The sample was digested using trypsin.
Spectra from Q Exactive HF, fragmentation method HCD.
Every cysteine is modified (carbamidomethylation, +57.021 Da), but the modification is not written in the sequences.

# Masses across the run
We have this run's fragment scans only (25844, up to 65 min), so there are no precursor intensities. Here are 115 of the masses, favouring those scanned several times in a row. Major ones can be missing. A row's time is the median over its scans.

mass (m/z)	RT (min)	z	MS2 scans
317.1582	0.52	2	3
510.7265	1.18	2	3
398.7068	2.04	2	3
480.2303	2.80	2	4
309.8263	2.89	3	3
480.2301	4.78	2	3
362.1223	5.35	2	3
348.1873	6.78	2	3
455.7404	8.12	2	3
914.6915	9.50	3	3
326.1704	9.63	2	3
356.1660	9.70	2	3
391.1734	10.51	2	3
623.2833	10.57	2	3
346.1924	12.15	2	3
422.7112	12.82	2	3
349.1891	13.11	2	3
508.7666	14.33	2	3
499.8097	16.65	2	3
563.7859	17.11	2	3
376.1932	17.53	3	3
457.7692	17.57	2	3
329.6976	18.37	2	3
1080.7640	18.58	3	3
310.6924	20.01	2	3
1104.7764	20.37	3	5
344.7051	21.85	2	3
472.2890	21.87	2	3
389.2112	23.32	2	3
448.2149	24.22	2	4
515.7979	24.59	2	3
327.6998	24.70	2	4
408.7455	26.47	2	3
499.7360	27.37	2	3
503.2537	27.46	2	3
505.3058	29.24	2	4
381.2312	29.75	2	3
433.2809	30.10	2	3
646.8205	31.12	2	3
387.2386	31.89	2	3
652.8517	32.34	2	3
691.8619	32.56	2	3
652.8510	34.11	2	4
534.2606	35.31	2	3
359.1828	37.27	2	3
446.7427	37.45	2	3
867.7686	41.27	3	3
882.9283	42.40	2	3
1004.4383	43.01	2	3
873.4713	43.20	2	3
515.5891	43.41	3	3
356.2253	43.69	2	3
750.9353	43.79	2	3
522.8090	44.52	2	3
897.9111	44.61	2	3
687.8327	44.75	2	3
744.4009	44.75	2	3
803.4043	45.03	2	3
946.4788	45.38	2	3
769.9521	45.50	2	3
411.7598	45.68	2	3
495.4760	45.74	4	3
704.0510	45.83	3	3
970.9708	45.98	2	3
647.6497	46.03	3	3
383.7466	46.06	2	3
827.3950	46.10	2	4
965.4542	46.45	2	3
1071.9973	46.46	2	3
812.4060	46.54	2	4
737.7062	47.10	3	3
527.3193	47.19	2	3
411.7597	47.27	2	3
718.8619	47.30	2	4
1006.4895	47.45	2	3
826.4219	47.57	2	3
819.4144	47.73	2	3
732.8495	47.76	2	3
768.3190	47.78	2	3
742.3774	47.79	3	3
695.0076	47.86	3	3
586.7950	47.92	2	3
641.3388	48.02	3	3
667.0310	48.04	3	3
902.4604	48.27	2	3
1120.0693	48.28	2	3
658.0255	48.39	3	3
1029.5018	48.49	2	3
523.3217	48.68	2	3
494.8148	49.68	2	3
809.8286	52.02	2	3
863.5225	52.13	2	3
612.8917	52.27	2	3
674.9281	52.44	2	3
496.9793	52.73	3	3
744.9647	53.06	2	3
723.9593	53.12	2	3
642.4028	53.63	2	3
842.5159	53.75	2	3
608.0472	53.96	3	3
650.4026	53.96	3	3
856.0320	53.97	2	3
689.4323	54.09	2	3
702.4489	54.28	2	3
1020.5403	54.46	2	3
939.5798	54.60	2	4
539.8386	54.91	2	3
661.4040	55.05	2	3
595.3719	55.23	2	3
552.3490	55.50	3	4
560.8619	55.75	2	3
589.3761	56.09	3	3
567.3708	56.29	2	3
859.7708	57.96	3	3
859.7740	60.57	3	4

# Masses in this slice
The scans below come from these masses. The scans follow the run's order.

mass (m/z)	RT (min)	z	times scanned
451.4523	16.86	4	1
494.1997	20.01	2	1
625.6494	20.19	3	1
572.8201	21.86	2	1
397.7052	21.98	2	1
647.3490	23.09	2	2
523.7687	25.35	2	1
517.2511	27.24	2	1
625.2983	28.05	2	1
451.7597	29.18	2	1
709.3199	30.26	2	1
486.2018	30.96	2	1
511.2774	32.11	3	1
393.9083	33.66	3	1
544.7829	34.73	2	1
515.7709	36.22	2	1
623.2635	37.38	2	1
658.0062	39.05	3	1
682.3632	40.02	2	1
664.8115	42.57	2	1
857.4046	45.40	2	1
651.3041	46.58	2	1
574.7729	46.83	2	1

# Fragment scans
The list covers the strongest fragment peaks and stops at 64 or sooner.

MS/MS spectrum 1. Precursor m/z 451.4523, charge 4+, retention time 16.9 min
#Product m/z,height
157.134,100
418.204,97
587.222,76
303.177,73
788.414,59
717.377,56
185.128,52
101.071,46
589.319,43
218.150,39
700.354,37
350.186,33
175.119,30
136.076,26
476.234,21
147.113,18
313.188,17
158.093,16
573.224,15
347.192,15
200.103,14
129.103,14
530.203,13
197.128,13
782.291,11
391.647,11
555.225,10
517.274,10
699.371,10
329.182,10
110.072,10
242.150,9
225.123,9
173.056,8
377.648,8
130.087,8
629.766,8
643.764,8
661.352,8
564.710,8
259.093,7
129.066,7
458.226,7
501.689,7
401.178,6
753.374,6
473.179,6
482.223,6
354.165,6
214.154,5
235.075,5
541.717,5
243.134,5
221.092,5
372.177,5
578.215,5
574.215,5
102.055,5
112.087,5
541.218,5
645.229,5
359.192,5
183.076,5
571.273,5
Top hit: M[Oxidation]SSHDAHYGGNLVDGAR
How sure: near certain
Peaks accounted for: 175.119 y1, 303.177 y3, 418.204 y4, 517.274 y5, 235.075 b2, 645.229 b6, 782.291 b7, 391.647 b7++, 473.179 b8++, 501.689 b9++, 530.203 b10++, 587.222 b11++, 643.764 b12++, 158.093 y1-NH3, 401.178 y4-NH3, 571.273 y11-NH3++, 578.215 b11-H2O++, 110.072 Imm-H, 112.087 Imm-R-NH3, 136.076 Imm-Y

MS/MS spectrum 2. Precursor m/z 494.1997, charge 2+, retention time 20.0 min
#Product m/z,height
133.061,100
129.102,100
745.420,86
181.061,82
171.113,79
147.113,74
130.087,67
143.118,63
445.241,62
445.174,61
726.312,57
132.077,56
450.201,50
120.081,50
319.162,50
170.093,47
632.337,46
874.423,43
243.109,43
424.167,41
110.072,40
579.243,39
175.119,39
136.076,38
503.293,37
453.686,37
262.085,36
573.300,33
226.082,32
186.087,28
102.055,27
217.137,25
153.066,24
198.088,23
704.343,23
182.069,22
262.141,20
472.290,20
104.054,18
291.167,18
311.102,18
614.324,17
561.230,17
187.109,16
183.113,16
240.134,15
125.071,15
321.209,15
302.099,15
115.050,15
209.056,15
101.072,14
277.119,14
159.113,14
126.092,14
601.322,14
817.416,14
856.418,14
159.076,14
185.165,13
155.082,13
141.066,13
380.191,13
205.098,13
Top hit: NM[Oxidation]FEMGDK
How sure: near certain
Peaks accounted for: 147.113 y1, 262.141 y2, 319.162 y3, 450.201 y4, 579.243 y5, 726.312 y6, 262.085 b2, 129.102 y1-H2O, 130.087 y1-NH3, 561.230 y5-H2O, 198.088 b2-CH4SO, 102.055 Imm-E, 104.054 Imm-M, 120.081 Imm-F

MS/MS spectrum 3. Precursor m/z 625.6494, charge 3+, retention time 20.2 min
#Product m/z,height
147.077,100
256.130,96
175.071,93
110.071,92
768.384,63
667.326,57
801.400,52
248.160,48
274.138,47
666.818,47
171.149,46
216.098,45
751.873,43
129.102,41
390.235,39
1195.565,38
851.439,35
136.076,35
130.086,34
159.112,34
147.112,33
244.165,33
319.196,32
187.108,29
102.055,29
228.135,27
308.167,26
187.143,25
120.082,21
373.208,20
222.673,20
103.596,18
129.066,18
Top hit: SSVVGLHGNAGQTNYAATK
How sure: near certain
Peaks accounted for: 147.112 y1, 248.160 y2, 319.196 y3, 390.235 y4, 768.384 y7, 1195.565 y12, 666.818 y13++, 751.873 y15++, 801.400 y16++, 175.071 b2, 274.138 b3, 373.208 b4, 851.439 b9, 129.102 y1-H2O, 130.086 y1-NH3, 187.108 y4-NH3++, 256.130 b3-H2O, 147.077 a2, 129.066 int. AG, 216.098 int. TN, 110.071 Imm-H, 136.076 Imm-Y

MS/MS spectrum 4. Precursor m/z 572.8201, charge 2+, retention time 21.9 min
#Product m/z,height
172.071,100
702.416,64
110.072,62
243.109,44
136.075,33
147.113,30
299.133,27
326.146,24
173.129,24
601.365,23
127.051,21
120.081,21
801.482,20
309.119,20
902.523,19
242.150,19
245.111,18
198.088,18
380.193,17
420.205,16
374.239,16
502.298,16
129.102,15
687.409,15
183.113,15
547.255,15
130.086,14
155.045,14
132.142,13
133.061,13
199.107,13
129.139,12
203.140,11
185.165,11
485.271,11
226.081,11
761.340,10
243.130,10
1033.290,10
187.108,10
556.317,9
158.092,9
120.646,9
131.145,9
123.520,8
Top hit: GNATVTVQNLK
How sure: near certain
Peaks accounted for: 147.113 y1, 374.239 y3, 502.298 y4, 601.365 y5, 702.416 y6, 801.482 y7, 902.523 y8, 172.071 b2, 243.109 b3, 129.102 y1-H2O, 130.086 y1-NH3, 485.271 y4-NH3, 155.045 b2-NH3, 226.081 b3-NH3, 326.146 b4-H2O

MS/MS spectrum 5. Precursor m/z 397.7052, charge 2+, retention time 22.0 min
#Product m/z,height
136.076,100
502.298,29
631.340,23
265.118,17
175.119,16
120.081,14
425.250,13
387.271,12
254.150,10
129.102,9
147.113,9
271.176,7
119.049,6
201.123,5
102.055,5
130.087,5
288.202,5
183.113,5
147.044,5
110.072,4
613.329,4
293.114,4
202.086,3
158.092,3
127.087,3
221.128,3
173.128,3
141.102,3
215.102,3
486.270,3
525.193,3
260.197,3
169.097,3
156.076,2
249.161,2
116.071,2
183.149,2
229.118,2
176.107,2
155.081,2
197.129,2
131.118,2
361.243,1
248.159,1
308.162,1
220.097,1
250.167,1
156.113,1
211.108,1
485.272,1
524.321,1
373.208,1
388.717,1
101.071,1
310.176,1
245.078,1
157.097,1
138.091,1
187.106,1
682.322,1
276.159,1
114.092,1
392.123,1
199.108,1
Top hit: no confident match

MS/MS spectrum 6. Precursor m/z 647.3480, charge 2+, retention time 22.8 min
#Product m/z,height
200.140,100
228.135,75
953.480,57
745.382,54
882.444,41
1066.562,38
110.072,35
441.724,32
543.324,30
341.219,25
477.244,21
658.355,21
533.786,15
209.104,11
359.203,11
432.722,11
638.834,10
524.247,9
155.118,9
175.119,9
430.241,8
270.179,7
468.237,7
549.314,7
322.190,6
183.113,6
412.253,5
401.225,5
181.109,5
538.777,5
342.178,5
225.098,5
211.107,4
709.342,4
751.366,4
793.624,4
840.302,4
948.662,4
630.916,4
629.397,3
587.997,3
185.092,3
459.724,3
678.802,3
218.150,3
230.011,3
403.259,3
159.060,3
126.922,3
Top hit: NILAHSDIAPSR
How sure: near certain
Peaks accounted for: 175.119 y1, 359.203 y3, 430.241 y4, 543.324 y5, 658.355 y6, 745.382 y7, 882.444 y8, 441.724 y8++, 953.480 y9, 477.244 y9++, 1066.562 y10, 533.786 y10++, 228.135 b2, 341.219 b3, 412.253 b4, 549.314 b5, 751.366 b7, 342.178 y3-NH3, 432.722 y8-H2O++, 468.237 y9-H2O++, 211.107 b2-NH3, 200.140 a2, 638.834 prec-NH3++, 181.109 int. AH-CO, 185.092 int. PS, 209.104 int. AH, 225.098 int. HS, 322.190 int. LAH, 110.072 Imm-H

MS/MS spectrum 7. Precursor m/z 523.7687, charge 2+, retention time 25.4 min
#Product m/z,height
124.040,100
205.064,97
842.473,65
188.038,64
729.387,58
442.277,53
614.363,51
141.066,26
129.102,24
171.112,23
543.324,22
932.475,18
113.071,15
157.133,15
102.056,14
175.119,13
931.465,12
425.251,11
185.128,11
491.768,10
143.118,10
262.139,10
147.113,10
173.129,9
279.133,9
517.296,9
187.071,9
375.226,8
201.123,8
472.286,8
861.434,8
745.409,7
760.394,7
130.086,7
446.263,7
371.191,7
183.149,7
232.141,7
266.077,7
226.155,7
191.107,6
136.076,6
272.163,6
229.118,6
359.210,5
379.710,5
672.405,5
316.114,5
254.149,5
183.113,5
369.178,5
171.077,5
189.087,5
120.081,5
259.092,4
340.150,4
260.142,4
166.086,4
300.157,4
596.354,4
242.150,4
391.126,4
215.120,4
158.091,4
Top hit: GM[Oxidation]LDATPLGR
How sure: near certain
Peaks accounted for: 175.119 y1, 232.141 y2, 442.277 y4, 543.324 y5, 272.163 y5++, 614.363 y6, 729.387 y7, 842.473 y8, 205.064 b2, 158.091 y1-NH3, 425.251 y4-NH3, 596.354 y6-H2O, 141.066 b2-CH4SO, 254.149 b3-CH4SO, 369.178 b4-CH4SO, 491.768 prec-CH4SO++
Probable second peptide in the scan: LGEEVAAIDK (2+), giving 147.113 y1, 171.112 b2, 262.139 y2, 300.157 b3, 375.226 y3, 446.263 y4, 517.296 y5, 745.409 y7

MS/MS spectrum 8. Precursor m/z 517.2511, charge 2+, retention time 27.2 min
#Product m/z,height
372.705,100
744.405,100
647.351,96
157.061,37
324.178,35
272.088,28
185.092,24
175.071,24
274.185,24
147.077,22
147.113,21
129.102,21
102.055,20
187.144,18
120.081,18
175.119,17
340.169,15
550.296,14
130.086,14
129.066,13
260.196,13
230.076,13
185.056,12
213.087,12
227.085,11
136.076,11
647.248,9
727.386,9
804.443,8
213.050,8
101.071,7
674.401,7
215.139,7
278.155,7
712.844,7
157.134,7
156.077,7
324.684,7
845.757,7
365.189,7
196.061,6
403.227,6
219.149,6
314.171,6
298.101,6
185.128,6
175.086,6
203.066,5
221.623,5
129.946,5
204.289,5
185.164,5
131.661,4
Top hit: unassigned

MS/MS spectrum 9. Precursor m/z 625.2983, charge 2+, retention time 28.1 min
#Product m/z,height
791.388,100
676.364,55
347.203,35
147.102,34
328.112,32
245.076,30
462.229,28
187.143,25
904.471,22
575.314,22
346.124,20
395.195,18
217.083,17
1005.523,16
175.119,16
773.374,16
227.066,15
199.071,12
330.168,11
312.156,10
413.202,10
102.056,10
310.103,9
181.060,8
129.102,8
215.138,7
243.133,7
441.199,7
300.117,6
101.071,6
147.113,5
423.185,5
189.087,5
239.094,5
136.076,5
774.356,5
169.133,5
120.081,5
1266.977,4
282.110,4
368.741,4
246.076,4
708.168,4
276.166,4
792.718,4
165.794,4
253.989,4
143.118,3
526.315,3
Top hit: EDTLDTIDATR
How sure: near certain
Peaks accounted for: 175.119 y1, 276.166 y2, 347.203 y3, 462.229 y4, 575.314 y5, 676.364 y6, 791.388 y7, 904.471 y8, 1005.523 y9, 245.076 b2, 346.124 b3, 330.168 y6-NH3++, 773.374 y7-H2O, 774.356 y7-NH3, 227.066 b2-H2O, 328.112 b3-H2O, 441.199 b4-H2O, 102.056 a1, 217.083 a2, 187.143 int. TL-CO, 215.138 int. TL

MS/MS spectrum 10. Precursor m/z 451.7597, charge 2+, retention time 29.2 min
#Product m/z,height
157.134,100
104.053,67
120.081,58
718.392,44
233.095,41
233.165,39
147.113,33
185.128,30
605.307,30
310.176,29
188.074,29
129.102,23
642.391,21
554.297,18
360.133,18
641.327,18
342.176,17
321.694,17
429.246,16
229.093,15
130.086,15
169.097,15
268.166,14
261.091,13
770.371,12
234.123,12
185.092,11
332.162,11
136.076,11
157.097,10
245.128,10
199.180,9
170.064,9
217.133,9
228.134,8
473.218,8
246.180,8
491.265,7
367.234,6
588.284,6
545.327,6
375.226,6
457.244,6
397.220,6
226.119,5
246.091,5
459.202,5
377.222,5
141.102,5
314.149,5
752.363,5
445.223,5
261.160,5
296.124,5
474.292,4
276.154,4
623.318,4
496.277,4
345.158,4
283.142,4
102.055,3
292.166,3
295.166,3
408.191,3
Top hit: ALINNMVK
How sure: near certain
Peaks accounted for: 147.113 y1, 246.180 y2, 377.222 y3, 491.265 y4, 605.307 y5, 718.392 y6, 185.128 b2, 129.102 y1-H2O, 130.086 y1-NH3, 588.284 y5-NH3, 157.134 a2, 342.176 int. INN, 345.158 int. NMV, 360.133 int. NNM, 459.202 int. NNMV, 473.218 int. INNM, 104.053 Imm-M

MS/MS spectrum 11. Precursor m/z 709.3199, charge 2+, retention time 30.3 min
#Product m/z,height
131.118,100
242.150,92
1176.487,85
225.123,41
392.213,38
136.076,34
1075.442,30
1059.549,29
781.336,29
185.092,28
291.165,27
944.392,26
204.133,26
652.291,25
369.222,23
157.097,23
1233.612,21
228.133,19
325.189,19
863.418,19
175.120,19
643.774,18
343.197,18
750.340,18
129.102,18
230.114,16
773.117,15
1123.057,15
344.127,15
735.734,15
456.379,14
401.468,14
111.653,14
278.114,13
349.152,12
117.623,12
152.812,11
Top hit: LQTMYEMETSGK
How sure: near certain
Peaks accounted for: 204.133 y2, 291.165 y3, 392.213 y4, 652.291 y6, 781.336 y7, 944.392 y8, 1075.442 y9, 1176.487 y10, 242.150 b2, 343.197 b3, 129.102 y1-H2O, 643.774 y11-H2O++, 225.123 b2-NH3, 325.189 b3-H2O, 230.114 int. QT, 136.076 Imm-Y

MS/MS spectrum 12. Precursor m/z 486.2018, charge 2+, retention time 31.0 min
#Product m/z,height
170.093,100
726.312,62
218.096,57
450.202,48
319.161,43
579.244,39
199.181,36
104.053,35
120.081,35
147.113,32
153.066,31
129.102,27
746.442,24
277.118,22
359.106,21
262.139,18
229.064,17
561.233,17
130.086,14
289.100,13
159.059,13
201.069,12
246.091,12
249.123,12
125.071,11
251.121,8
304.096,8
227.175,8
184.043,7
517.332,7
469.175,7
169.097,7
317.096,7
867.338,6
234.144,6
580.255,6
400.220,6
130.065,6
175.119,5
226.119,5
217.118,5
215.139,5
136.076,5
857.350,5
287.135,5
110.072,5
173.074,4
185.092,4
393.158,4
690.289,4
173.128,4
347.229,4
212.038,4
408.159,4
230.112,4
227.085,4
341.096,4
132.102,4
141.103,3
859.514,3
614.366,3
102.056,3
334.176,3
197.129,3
Relative to scan 2, the neutral mass is about 16.00 Da lighter. Shared peaks include scan 2's y1, y2, y3, y4, y5 and y6. Moved by the same mass: scan 2's b2 to 246.091.
Top hit: NMFEMGDK
How sure: near certain
Peaks accounted for: 147.113 y1, 262.139 y2, 319.161 y3, 450.202 y4, 579.244 y5, 726.312 y6, 857.350 y7, 246.091 b2, 393.158 b3, 129.102 y1-H2O, 130.086 y1-NH3, 561.233 y5-H2O, 229.064 b2-NH3, 218.096 a2, 249.123 int. FE-CO, 277.118 int. FE, 304.096 int. MGD, 408.159 int. MFE, 102.056 Imm-E, 104.053 Imm-M, 120.081 Imm-F

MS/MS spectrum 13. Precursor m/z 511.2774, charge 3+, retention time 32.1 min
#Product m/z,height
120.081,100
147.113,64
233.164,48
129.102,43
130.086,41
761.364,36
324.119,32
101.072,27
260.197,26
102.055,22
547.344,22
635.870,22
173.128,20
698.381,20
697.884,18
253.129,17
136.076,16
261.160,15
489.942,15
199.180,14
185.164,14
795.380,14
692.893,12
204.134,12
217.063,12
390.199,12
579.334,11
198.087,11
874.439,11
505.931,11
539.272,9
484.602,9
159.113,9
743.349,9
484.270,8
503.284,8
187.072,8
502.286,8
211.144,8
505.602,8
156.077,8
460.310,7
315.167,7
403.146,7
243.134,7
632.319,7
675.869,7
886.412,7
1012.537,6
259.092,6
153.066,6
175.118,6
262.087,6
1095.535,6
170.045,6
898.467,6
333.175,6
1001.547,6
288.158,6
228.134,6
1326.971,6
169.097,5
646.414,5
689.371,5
Top hit: M[Oxidation]NIRPEEVSSIIK
How sure: near certain
Peaks accounted for: 147.113 y1, 260.197 y2, 460.310 y4, 547.344 y5, 646.414 y6, 1001.547 y9, 579.334 y10++, 635.870 y11++, 692.893 y12++, 262.087 b2, 886.412 b7, 129.102 y1-H2O, 130.086 y1-NH3, 198.087 b2-CH4SO, 489.942 prec-CH4SO+++, 505.602 prec-NH3+++, 288.158 int. SSI, 102.055 Imm-E

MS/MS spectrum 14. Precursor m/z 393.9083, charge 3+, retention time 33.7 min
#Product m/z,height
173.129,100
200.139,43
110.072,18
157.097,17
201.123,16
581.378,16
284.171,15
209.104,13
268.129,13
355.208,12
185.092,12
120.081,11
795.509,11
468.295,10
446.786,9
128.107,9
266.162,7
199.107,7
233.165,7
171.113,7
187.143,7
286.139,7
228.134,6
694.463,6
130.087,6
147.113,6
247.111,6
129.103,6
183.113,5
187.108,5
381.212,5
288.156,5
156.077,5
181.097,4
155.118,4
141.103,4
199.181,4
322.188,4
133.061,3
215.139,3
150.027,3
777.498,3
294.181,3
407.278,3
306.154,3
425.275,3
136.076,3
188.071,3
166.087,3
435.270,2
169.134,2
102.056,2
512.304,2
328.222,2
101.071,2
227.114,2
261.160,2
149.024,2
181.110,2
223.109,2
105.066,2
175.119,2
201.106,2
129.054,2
Top hit: SISPTILIAHK
How sure: near certain
Peaks accounted for: 147.113 y1, 284.171 y2, 355.208 y3, 468.295 y4, 581.378 y5, 694.463 y6, 795.509 y7, 446.786 y8++, 201.123 b2, 288.156 b3, 129.103 y1-H2O, 130.087 y1-NH3, 266.162 y2-H2O, 777.498 y7-H2O, 183.113 b2-H2O, 173.129 a2, 157.097 int. SP-CO, 171.113 int. PT-CO, 181.097 int. PT-H2O, 181.110 int. AH-CO, 185.092 int. SP, 187.143 int. TI-CO, 199.107 int. PT, 209.104 int. AH, 215.139 int. TI, 268.129 int. SPT-H2O, 286.139 int. SPT, 322.188 int. IAH, 328.222 int. TIL, 425.275 int. PTIL, 435.270 int. LIAH, 110.072 Imm-H

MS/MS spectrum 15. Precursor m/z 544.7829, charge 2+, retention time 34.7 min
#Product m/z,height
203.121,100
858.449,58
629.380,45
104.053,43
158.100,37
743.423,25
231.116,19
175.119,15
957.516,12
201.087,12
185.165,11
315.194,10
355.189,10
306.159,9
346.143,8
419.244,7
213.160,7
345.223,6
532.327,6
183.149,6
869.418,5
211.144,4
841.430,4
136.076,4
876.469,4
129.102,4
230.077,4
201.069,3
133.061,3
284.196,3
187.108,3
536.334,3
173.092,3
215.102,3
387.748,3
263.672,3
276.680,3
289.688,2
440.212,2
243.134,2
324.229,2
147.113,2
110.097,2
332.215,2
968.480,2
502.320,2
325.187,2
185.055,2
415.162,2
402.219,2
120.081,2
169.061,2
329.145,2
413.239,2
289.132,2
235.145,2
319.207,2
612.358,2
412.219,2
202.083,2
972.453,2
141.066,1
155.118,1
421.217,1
Top hit: MVDNPIIMR
How sure: near certain
Peaks accounted for: 175.119 y1, 306.159 y2, 419.244 y3, 532.327 y4, 629.380 y5, 315.194 y5++, 743.423 y6, 858.449 y7, 957.516 y8, 231.116 b2, 346.143 b3, 289.132 y2-NH3, 402.219 y3-NH3, 612.358 y5-NH3, 841.430 y7-NH3, 421.217 y7-NH3++, 203.121 a2, 183.149 int. PI-CO, 187.108 int. VD-CO, 202.083 int. DN-CO, 211.144 int. PI, 215.102 int. VD, 230.077 int. DN, 324.229 int. PII, 325.187 int. NPI, 329.145 int. VDN, 440.212 int. DNPI, 104.053 Imm-M

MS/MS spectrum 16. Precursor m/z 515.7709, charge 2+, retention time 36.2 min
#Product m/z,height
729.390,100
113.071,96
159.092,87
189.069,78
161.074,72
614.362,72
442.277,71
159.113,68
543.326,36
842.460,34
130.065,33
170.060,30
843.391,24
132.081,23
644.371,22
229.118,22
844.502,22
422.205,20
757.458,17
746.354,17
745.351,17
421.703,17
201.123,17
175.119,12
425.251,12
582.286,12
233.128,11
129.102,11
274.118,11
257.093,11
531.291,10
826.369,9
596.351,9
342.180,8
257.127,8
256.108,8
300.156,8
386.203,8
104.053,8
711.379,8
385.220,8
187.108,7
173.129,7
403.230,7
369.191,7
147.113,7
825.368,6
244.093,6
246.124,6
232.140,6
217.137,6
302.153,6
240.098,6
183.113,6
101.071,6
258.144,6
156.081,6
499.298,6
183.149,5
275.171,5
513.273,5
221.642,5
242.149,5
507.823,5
Compared with scan 7, this peptide measures about 16.00 Da lighter. Shared peaks include that scan's y1, y2, y4, y5, y6 and y7. Moved by the same mass: that scan's b2 to 189.069.
Top hit: GMLDATPLGR
How sure: near certain
Peaks accounted for: 175.119 y1, 232.140 y2, 442.277 y4, 543.326 y5, 614.362 y6, 729.390 y7, 189.069 b2, 302.153 b3, 425.251 y4-NH3, 596.351 y6-H2O, 711.379 y7-H2O, 161.074 a2, 201.123 int. LD-CO, 229.118 int. LD, 300.156 int. LDA, 104.053 Imm-M
Probable second peptide in the scan: WSLLQQQK (2+), giving 147.113 y1, 274.118 b2, 275.171 y2, 403.230 y3, 531.291 y4, 644.371 y5, 757.458 y6

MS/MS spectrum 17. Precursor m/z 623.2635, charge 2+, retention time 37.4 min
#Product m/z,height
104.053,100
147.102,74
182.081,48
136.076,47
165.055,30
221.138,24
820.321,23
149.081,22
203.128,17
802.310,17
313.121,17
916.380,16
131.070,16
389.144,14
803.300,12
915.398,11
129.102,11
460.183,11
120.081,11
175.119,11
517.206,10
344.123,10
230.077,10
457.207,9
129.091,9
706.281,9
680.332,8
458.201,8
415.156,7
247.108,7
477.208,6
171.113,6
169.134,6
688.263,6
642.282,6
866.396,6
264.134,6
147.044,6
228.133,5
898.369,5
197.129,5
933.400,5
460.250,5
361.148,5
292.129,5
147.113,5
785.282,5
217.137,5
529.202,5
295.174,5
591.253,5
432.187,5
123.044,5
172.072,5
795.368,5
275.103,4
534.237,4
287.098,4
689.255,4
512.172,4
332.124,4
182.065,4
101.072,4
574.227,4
Top hit: QYGGAGGDNLMY
How sure: near certain
Peaks accounted for: 182.081 y1, 313.121 y2, 292.129 b2, 477.208 b5, 534.237 b6, 591.253 b7, 706.281 b8, 820.321 b9, 933.400 b10, 275.103 b2-NH3, 332.124 b3-NH3, 389.144 b4-NH3, 460.183 b5-NH3, 517.206 b6-NH3, 574.227 b7-NH3, 688.263 b8-H2O, 689.255 b8-NH3, 802.310 b9-H2O, 803.300 b9-NH3, 915.398 b10-H2O, 916.380 b10-NH3, 101.072 a1, 264.134 a2, 228.133 int. NL, 230.077 int. DN, 287.098 int. GDN, 344.123 int. GGDN, 104.053 Imm-M, 136.076 Imm-Y

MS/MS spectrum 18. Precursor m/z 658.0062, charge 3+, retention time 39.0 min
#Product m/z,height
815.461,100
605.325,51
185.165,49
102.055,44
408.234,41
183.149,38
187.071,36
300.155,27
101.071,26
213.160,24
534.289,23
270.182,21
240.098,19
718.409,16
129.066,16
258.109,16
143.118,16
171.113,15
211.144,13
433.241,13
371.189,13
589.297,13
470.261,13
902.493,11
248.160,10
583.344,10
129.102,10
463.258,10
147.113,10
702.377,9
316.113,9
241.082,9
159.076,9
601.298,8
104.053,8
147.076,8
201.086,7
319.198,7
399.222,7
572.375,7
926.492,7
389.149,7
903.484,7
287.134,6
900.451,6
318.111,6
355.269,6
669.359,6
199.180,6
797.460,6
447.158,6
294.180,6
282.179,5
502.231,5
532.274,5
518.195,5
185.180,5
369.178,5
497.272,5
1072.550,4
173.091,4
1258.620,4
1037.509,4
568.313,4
Top hit: IVGIEAMGEEQPIATNATK
How sure: near certain
Peaks accounted for: 147.113 y1, 248.160 y2, 319.198 y3, 433.241 y4, 534.289 y5, 605.325 y6, 718.409 y7, 815.461 y8, 408.234 y8++, 1258.620 y12, 213.160 b2, 270.182 b3, 583.344 b6, 900.451 b9, 129.102 y1-H2O, 926.492 y9-NH3, 463.258 y9-H2O++, 185.165 a2, 143.118 int. GI-CO, 159.076 int. GE-CO, 171.113 int. GI, 173.091 int. AT, 183.149 int. PI-CO, 187.071 int. GE, 201.086 int. EA, 211.144 int. PI, 240.098 int. EQ-H2O, 258.109 int. EQ, 282.179 int. PIA, 287.134 int. ATN, 300.155 int. GIE, 316.113 int. GEE, 318.111 int. MGE, 389.149 int. EAMG, 399.222 int. VGIE, 497.272 int. PIATN, 568.313 int. PIATNA, 101.071 Imm-Q, 102.055 Imm-E, 104.053 Imm-M

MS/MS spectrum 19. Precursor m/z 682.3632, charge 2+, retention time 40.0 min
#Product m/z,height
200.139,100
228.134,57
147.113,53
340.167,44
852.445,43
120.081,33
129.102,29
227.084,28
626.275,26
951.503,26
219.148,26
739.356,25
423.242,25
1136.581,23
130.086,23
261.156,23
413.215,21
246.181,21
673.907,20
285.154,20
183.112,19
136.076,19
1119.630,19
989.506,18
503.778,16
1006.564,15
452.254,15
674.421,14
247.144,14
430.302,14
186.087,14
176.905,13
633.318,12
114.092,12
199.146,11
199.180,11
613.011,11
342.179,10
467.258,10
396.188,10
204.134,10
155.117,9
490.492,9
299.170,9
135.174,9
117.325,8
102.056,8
Top hit: NLNAVILSDYNK
How sure: near certain
Peaks accounted for: 147.113 y1, 261.156 y2, 626.275 y5, 739.356 y6, 852.445 y7, 951.503 y8, 1136.581 y10, 228.134 b2, 342.179 b3, 413.215 b4, 129.102 y1-H2O, 130.086 y1-NH3, 467.258 y8-H2O++, 396.188 b4-NH3, 200.139 a2, 186.087 int. NA, 285.154 int. NAV, 299.170 int. LNA, 136.076 Imm-Y

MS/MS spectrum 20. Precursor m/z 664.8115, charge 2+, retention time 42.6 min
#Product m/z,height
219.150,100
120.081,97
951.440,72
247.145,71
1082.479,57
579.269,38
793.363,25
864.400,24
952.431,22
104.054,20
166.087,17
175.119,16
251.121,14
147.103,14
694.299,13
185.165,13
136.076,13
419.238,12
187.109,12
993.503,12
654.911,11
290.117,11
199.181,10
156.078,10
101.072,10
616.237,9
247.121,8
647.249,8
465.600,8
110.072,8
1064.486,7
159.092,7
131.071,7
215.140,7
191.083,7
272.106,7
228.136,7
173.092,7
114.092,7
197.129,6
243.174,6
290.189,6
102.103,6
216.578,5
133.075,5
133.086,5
Top hit: VFMSAVDCPFR
How sure: near certain
Peaks accounted for: 175.119 y1, 419.238 y3, 579.269 y4, 694.299 y5, 793.363 y6, 864.400 y7, 951.440 y8, 1082.479 y9, 247.145 b2, 1064.486 y9-H2O, 219.150 a2, 272.106 int. MSA-H2O, 290.117 int. MSA, 104.054 Imm-M, 120.081 Imm-F

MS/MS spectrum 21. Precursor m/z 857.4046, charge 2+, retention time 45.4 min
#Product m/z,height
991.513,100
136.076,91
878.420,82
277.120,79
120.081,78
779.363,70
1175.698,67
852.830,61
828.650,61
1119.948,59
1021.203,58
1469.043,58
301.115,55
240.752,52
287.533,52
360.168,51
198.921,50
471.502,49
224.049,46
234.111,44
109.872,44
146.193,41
Top hit: no reliable match

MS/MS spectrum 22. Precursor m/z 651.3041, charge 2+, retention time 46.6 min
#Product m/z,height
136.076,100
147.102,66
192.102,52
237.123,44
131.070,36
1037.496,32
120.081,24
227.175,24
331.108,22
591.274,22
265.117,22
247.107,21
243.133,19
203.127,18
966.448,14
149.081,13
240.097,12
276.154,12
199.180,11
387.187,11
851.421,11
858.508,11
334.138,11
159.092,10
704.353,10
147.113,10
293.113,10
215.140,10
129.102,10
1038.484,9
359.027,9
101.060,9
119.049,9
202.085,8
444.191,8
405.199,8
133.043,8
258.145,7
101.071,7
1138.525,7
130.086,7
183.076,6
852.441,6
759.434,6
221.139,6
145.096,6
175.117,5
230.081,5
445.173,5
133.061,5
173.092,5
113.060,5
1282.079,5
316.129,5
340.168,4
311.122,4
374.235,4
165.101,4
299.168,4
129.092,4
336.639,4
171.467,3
Top hit: YTADFLWEEK
How sure: near certain
Peaks accounted for: 147.113 y1, 276.154 y2, 405.199 y3, 591.274 y4, 704.353 y5, 851.421 y6, 966.448 y7, 1037.496 y8, 1138.525 y9, 265.117 b2, 129.102 y1-H2O, 130.086 y1-NH3, 258.145 y2-H2O, 387.187 y3-H2O, 247.107 b2-H2O, 237.123 a2, 145.096 int. TA-CO, 173.092 int. TA, 316.129 int. WE, 334.138 int. ADF, 120.081 Imm-F, 136.076 Imm-Y, 159.092 Imm-W

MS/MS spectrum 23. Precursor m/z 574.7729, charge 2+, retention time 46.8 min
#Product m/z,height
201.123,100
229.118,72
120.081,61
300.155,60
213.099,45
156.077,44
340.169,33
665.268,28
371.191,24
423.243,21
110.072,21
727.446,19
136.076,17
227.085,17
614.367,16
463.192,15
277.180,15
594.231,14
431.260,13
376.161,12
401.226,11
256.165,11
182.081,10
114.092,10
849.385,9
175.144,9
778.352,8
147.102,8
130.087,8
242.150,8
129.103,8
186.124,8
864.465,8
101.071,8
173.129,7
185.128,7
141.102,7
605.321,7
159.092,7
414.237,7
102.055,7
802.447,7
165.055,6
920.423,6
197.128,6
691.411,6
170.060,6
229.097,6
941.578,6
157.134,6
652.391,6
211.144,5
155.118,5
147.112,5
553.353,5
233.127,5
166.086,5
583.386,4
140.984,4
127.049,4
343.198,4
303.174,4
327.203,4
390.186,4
Top hit: DLAAIAMSYGH
How sure: near certain
Peaks accounted for: 156.077 y1, 213.099 y2, 376.161 y3, 463.192 y4, 594.231 y5, 665.268 y6, 778.352 y7, 849.385 y8, 920.423 y9, 229.118 b2, 300.155 b3, 371.191 b4, 201.123 a2, 343.198 a4, 157.134 int. LA-CO, 185.128 int. LA, 256.165 int. LAA, 327.203 int. AAIA, 110.072 Imm-H, 136.076 Imm-Y

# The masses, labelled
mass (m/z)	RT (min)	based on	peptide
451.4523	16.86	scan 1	M[Oxidation]SSHDAHYGGNLVDGAR
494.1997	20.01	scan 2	NM[Oxidation]FEMGDK
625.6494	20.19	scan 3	SSVVGLHGNAGQTNYAATK
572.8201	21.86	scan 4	GNATVTVQNLK
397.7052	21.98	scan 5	unknown
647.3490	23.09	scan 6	NILAHSDIAPSR
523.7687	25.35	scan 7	GM[Oxidation]LDATPLGR
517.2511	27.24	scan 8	unknown
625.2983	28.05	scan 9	EDTLDTIDATR
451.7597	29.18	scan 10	ALINNMVK
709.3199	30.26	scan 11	LQTMYEMETSGK
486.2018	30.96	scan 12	NMFEMGDK
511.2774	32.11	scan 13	M[Oxidation]NIRPEEVSSIIK
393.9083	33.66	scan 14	SISPTILIAHK
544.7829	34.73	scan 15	MVDNPIIMR
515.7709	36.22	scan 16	GMLDATPLGR
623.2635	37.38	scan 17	QYGGAGGDNLMY
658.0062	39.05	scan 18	IVGIEAMGEEQPIATNATK
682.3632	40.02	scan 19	NLNAVILSDYNK
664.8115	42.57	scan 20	VFMSAVDCPFR
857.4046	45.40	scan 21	unknown
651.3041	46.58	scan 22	YTADFLWEEK
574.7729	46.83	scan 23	DLAAIAMSYGH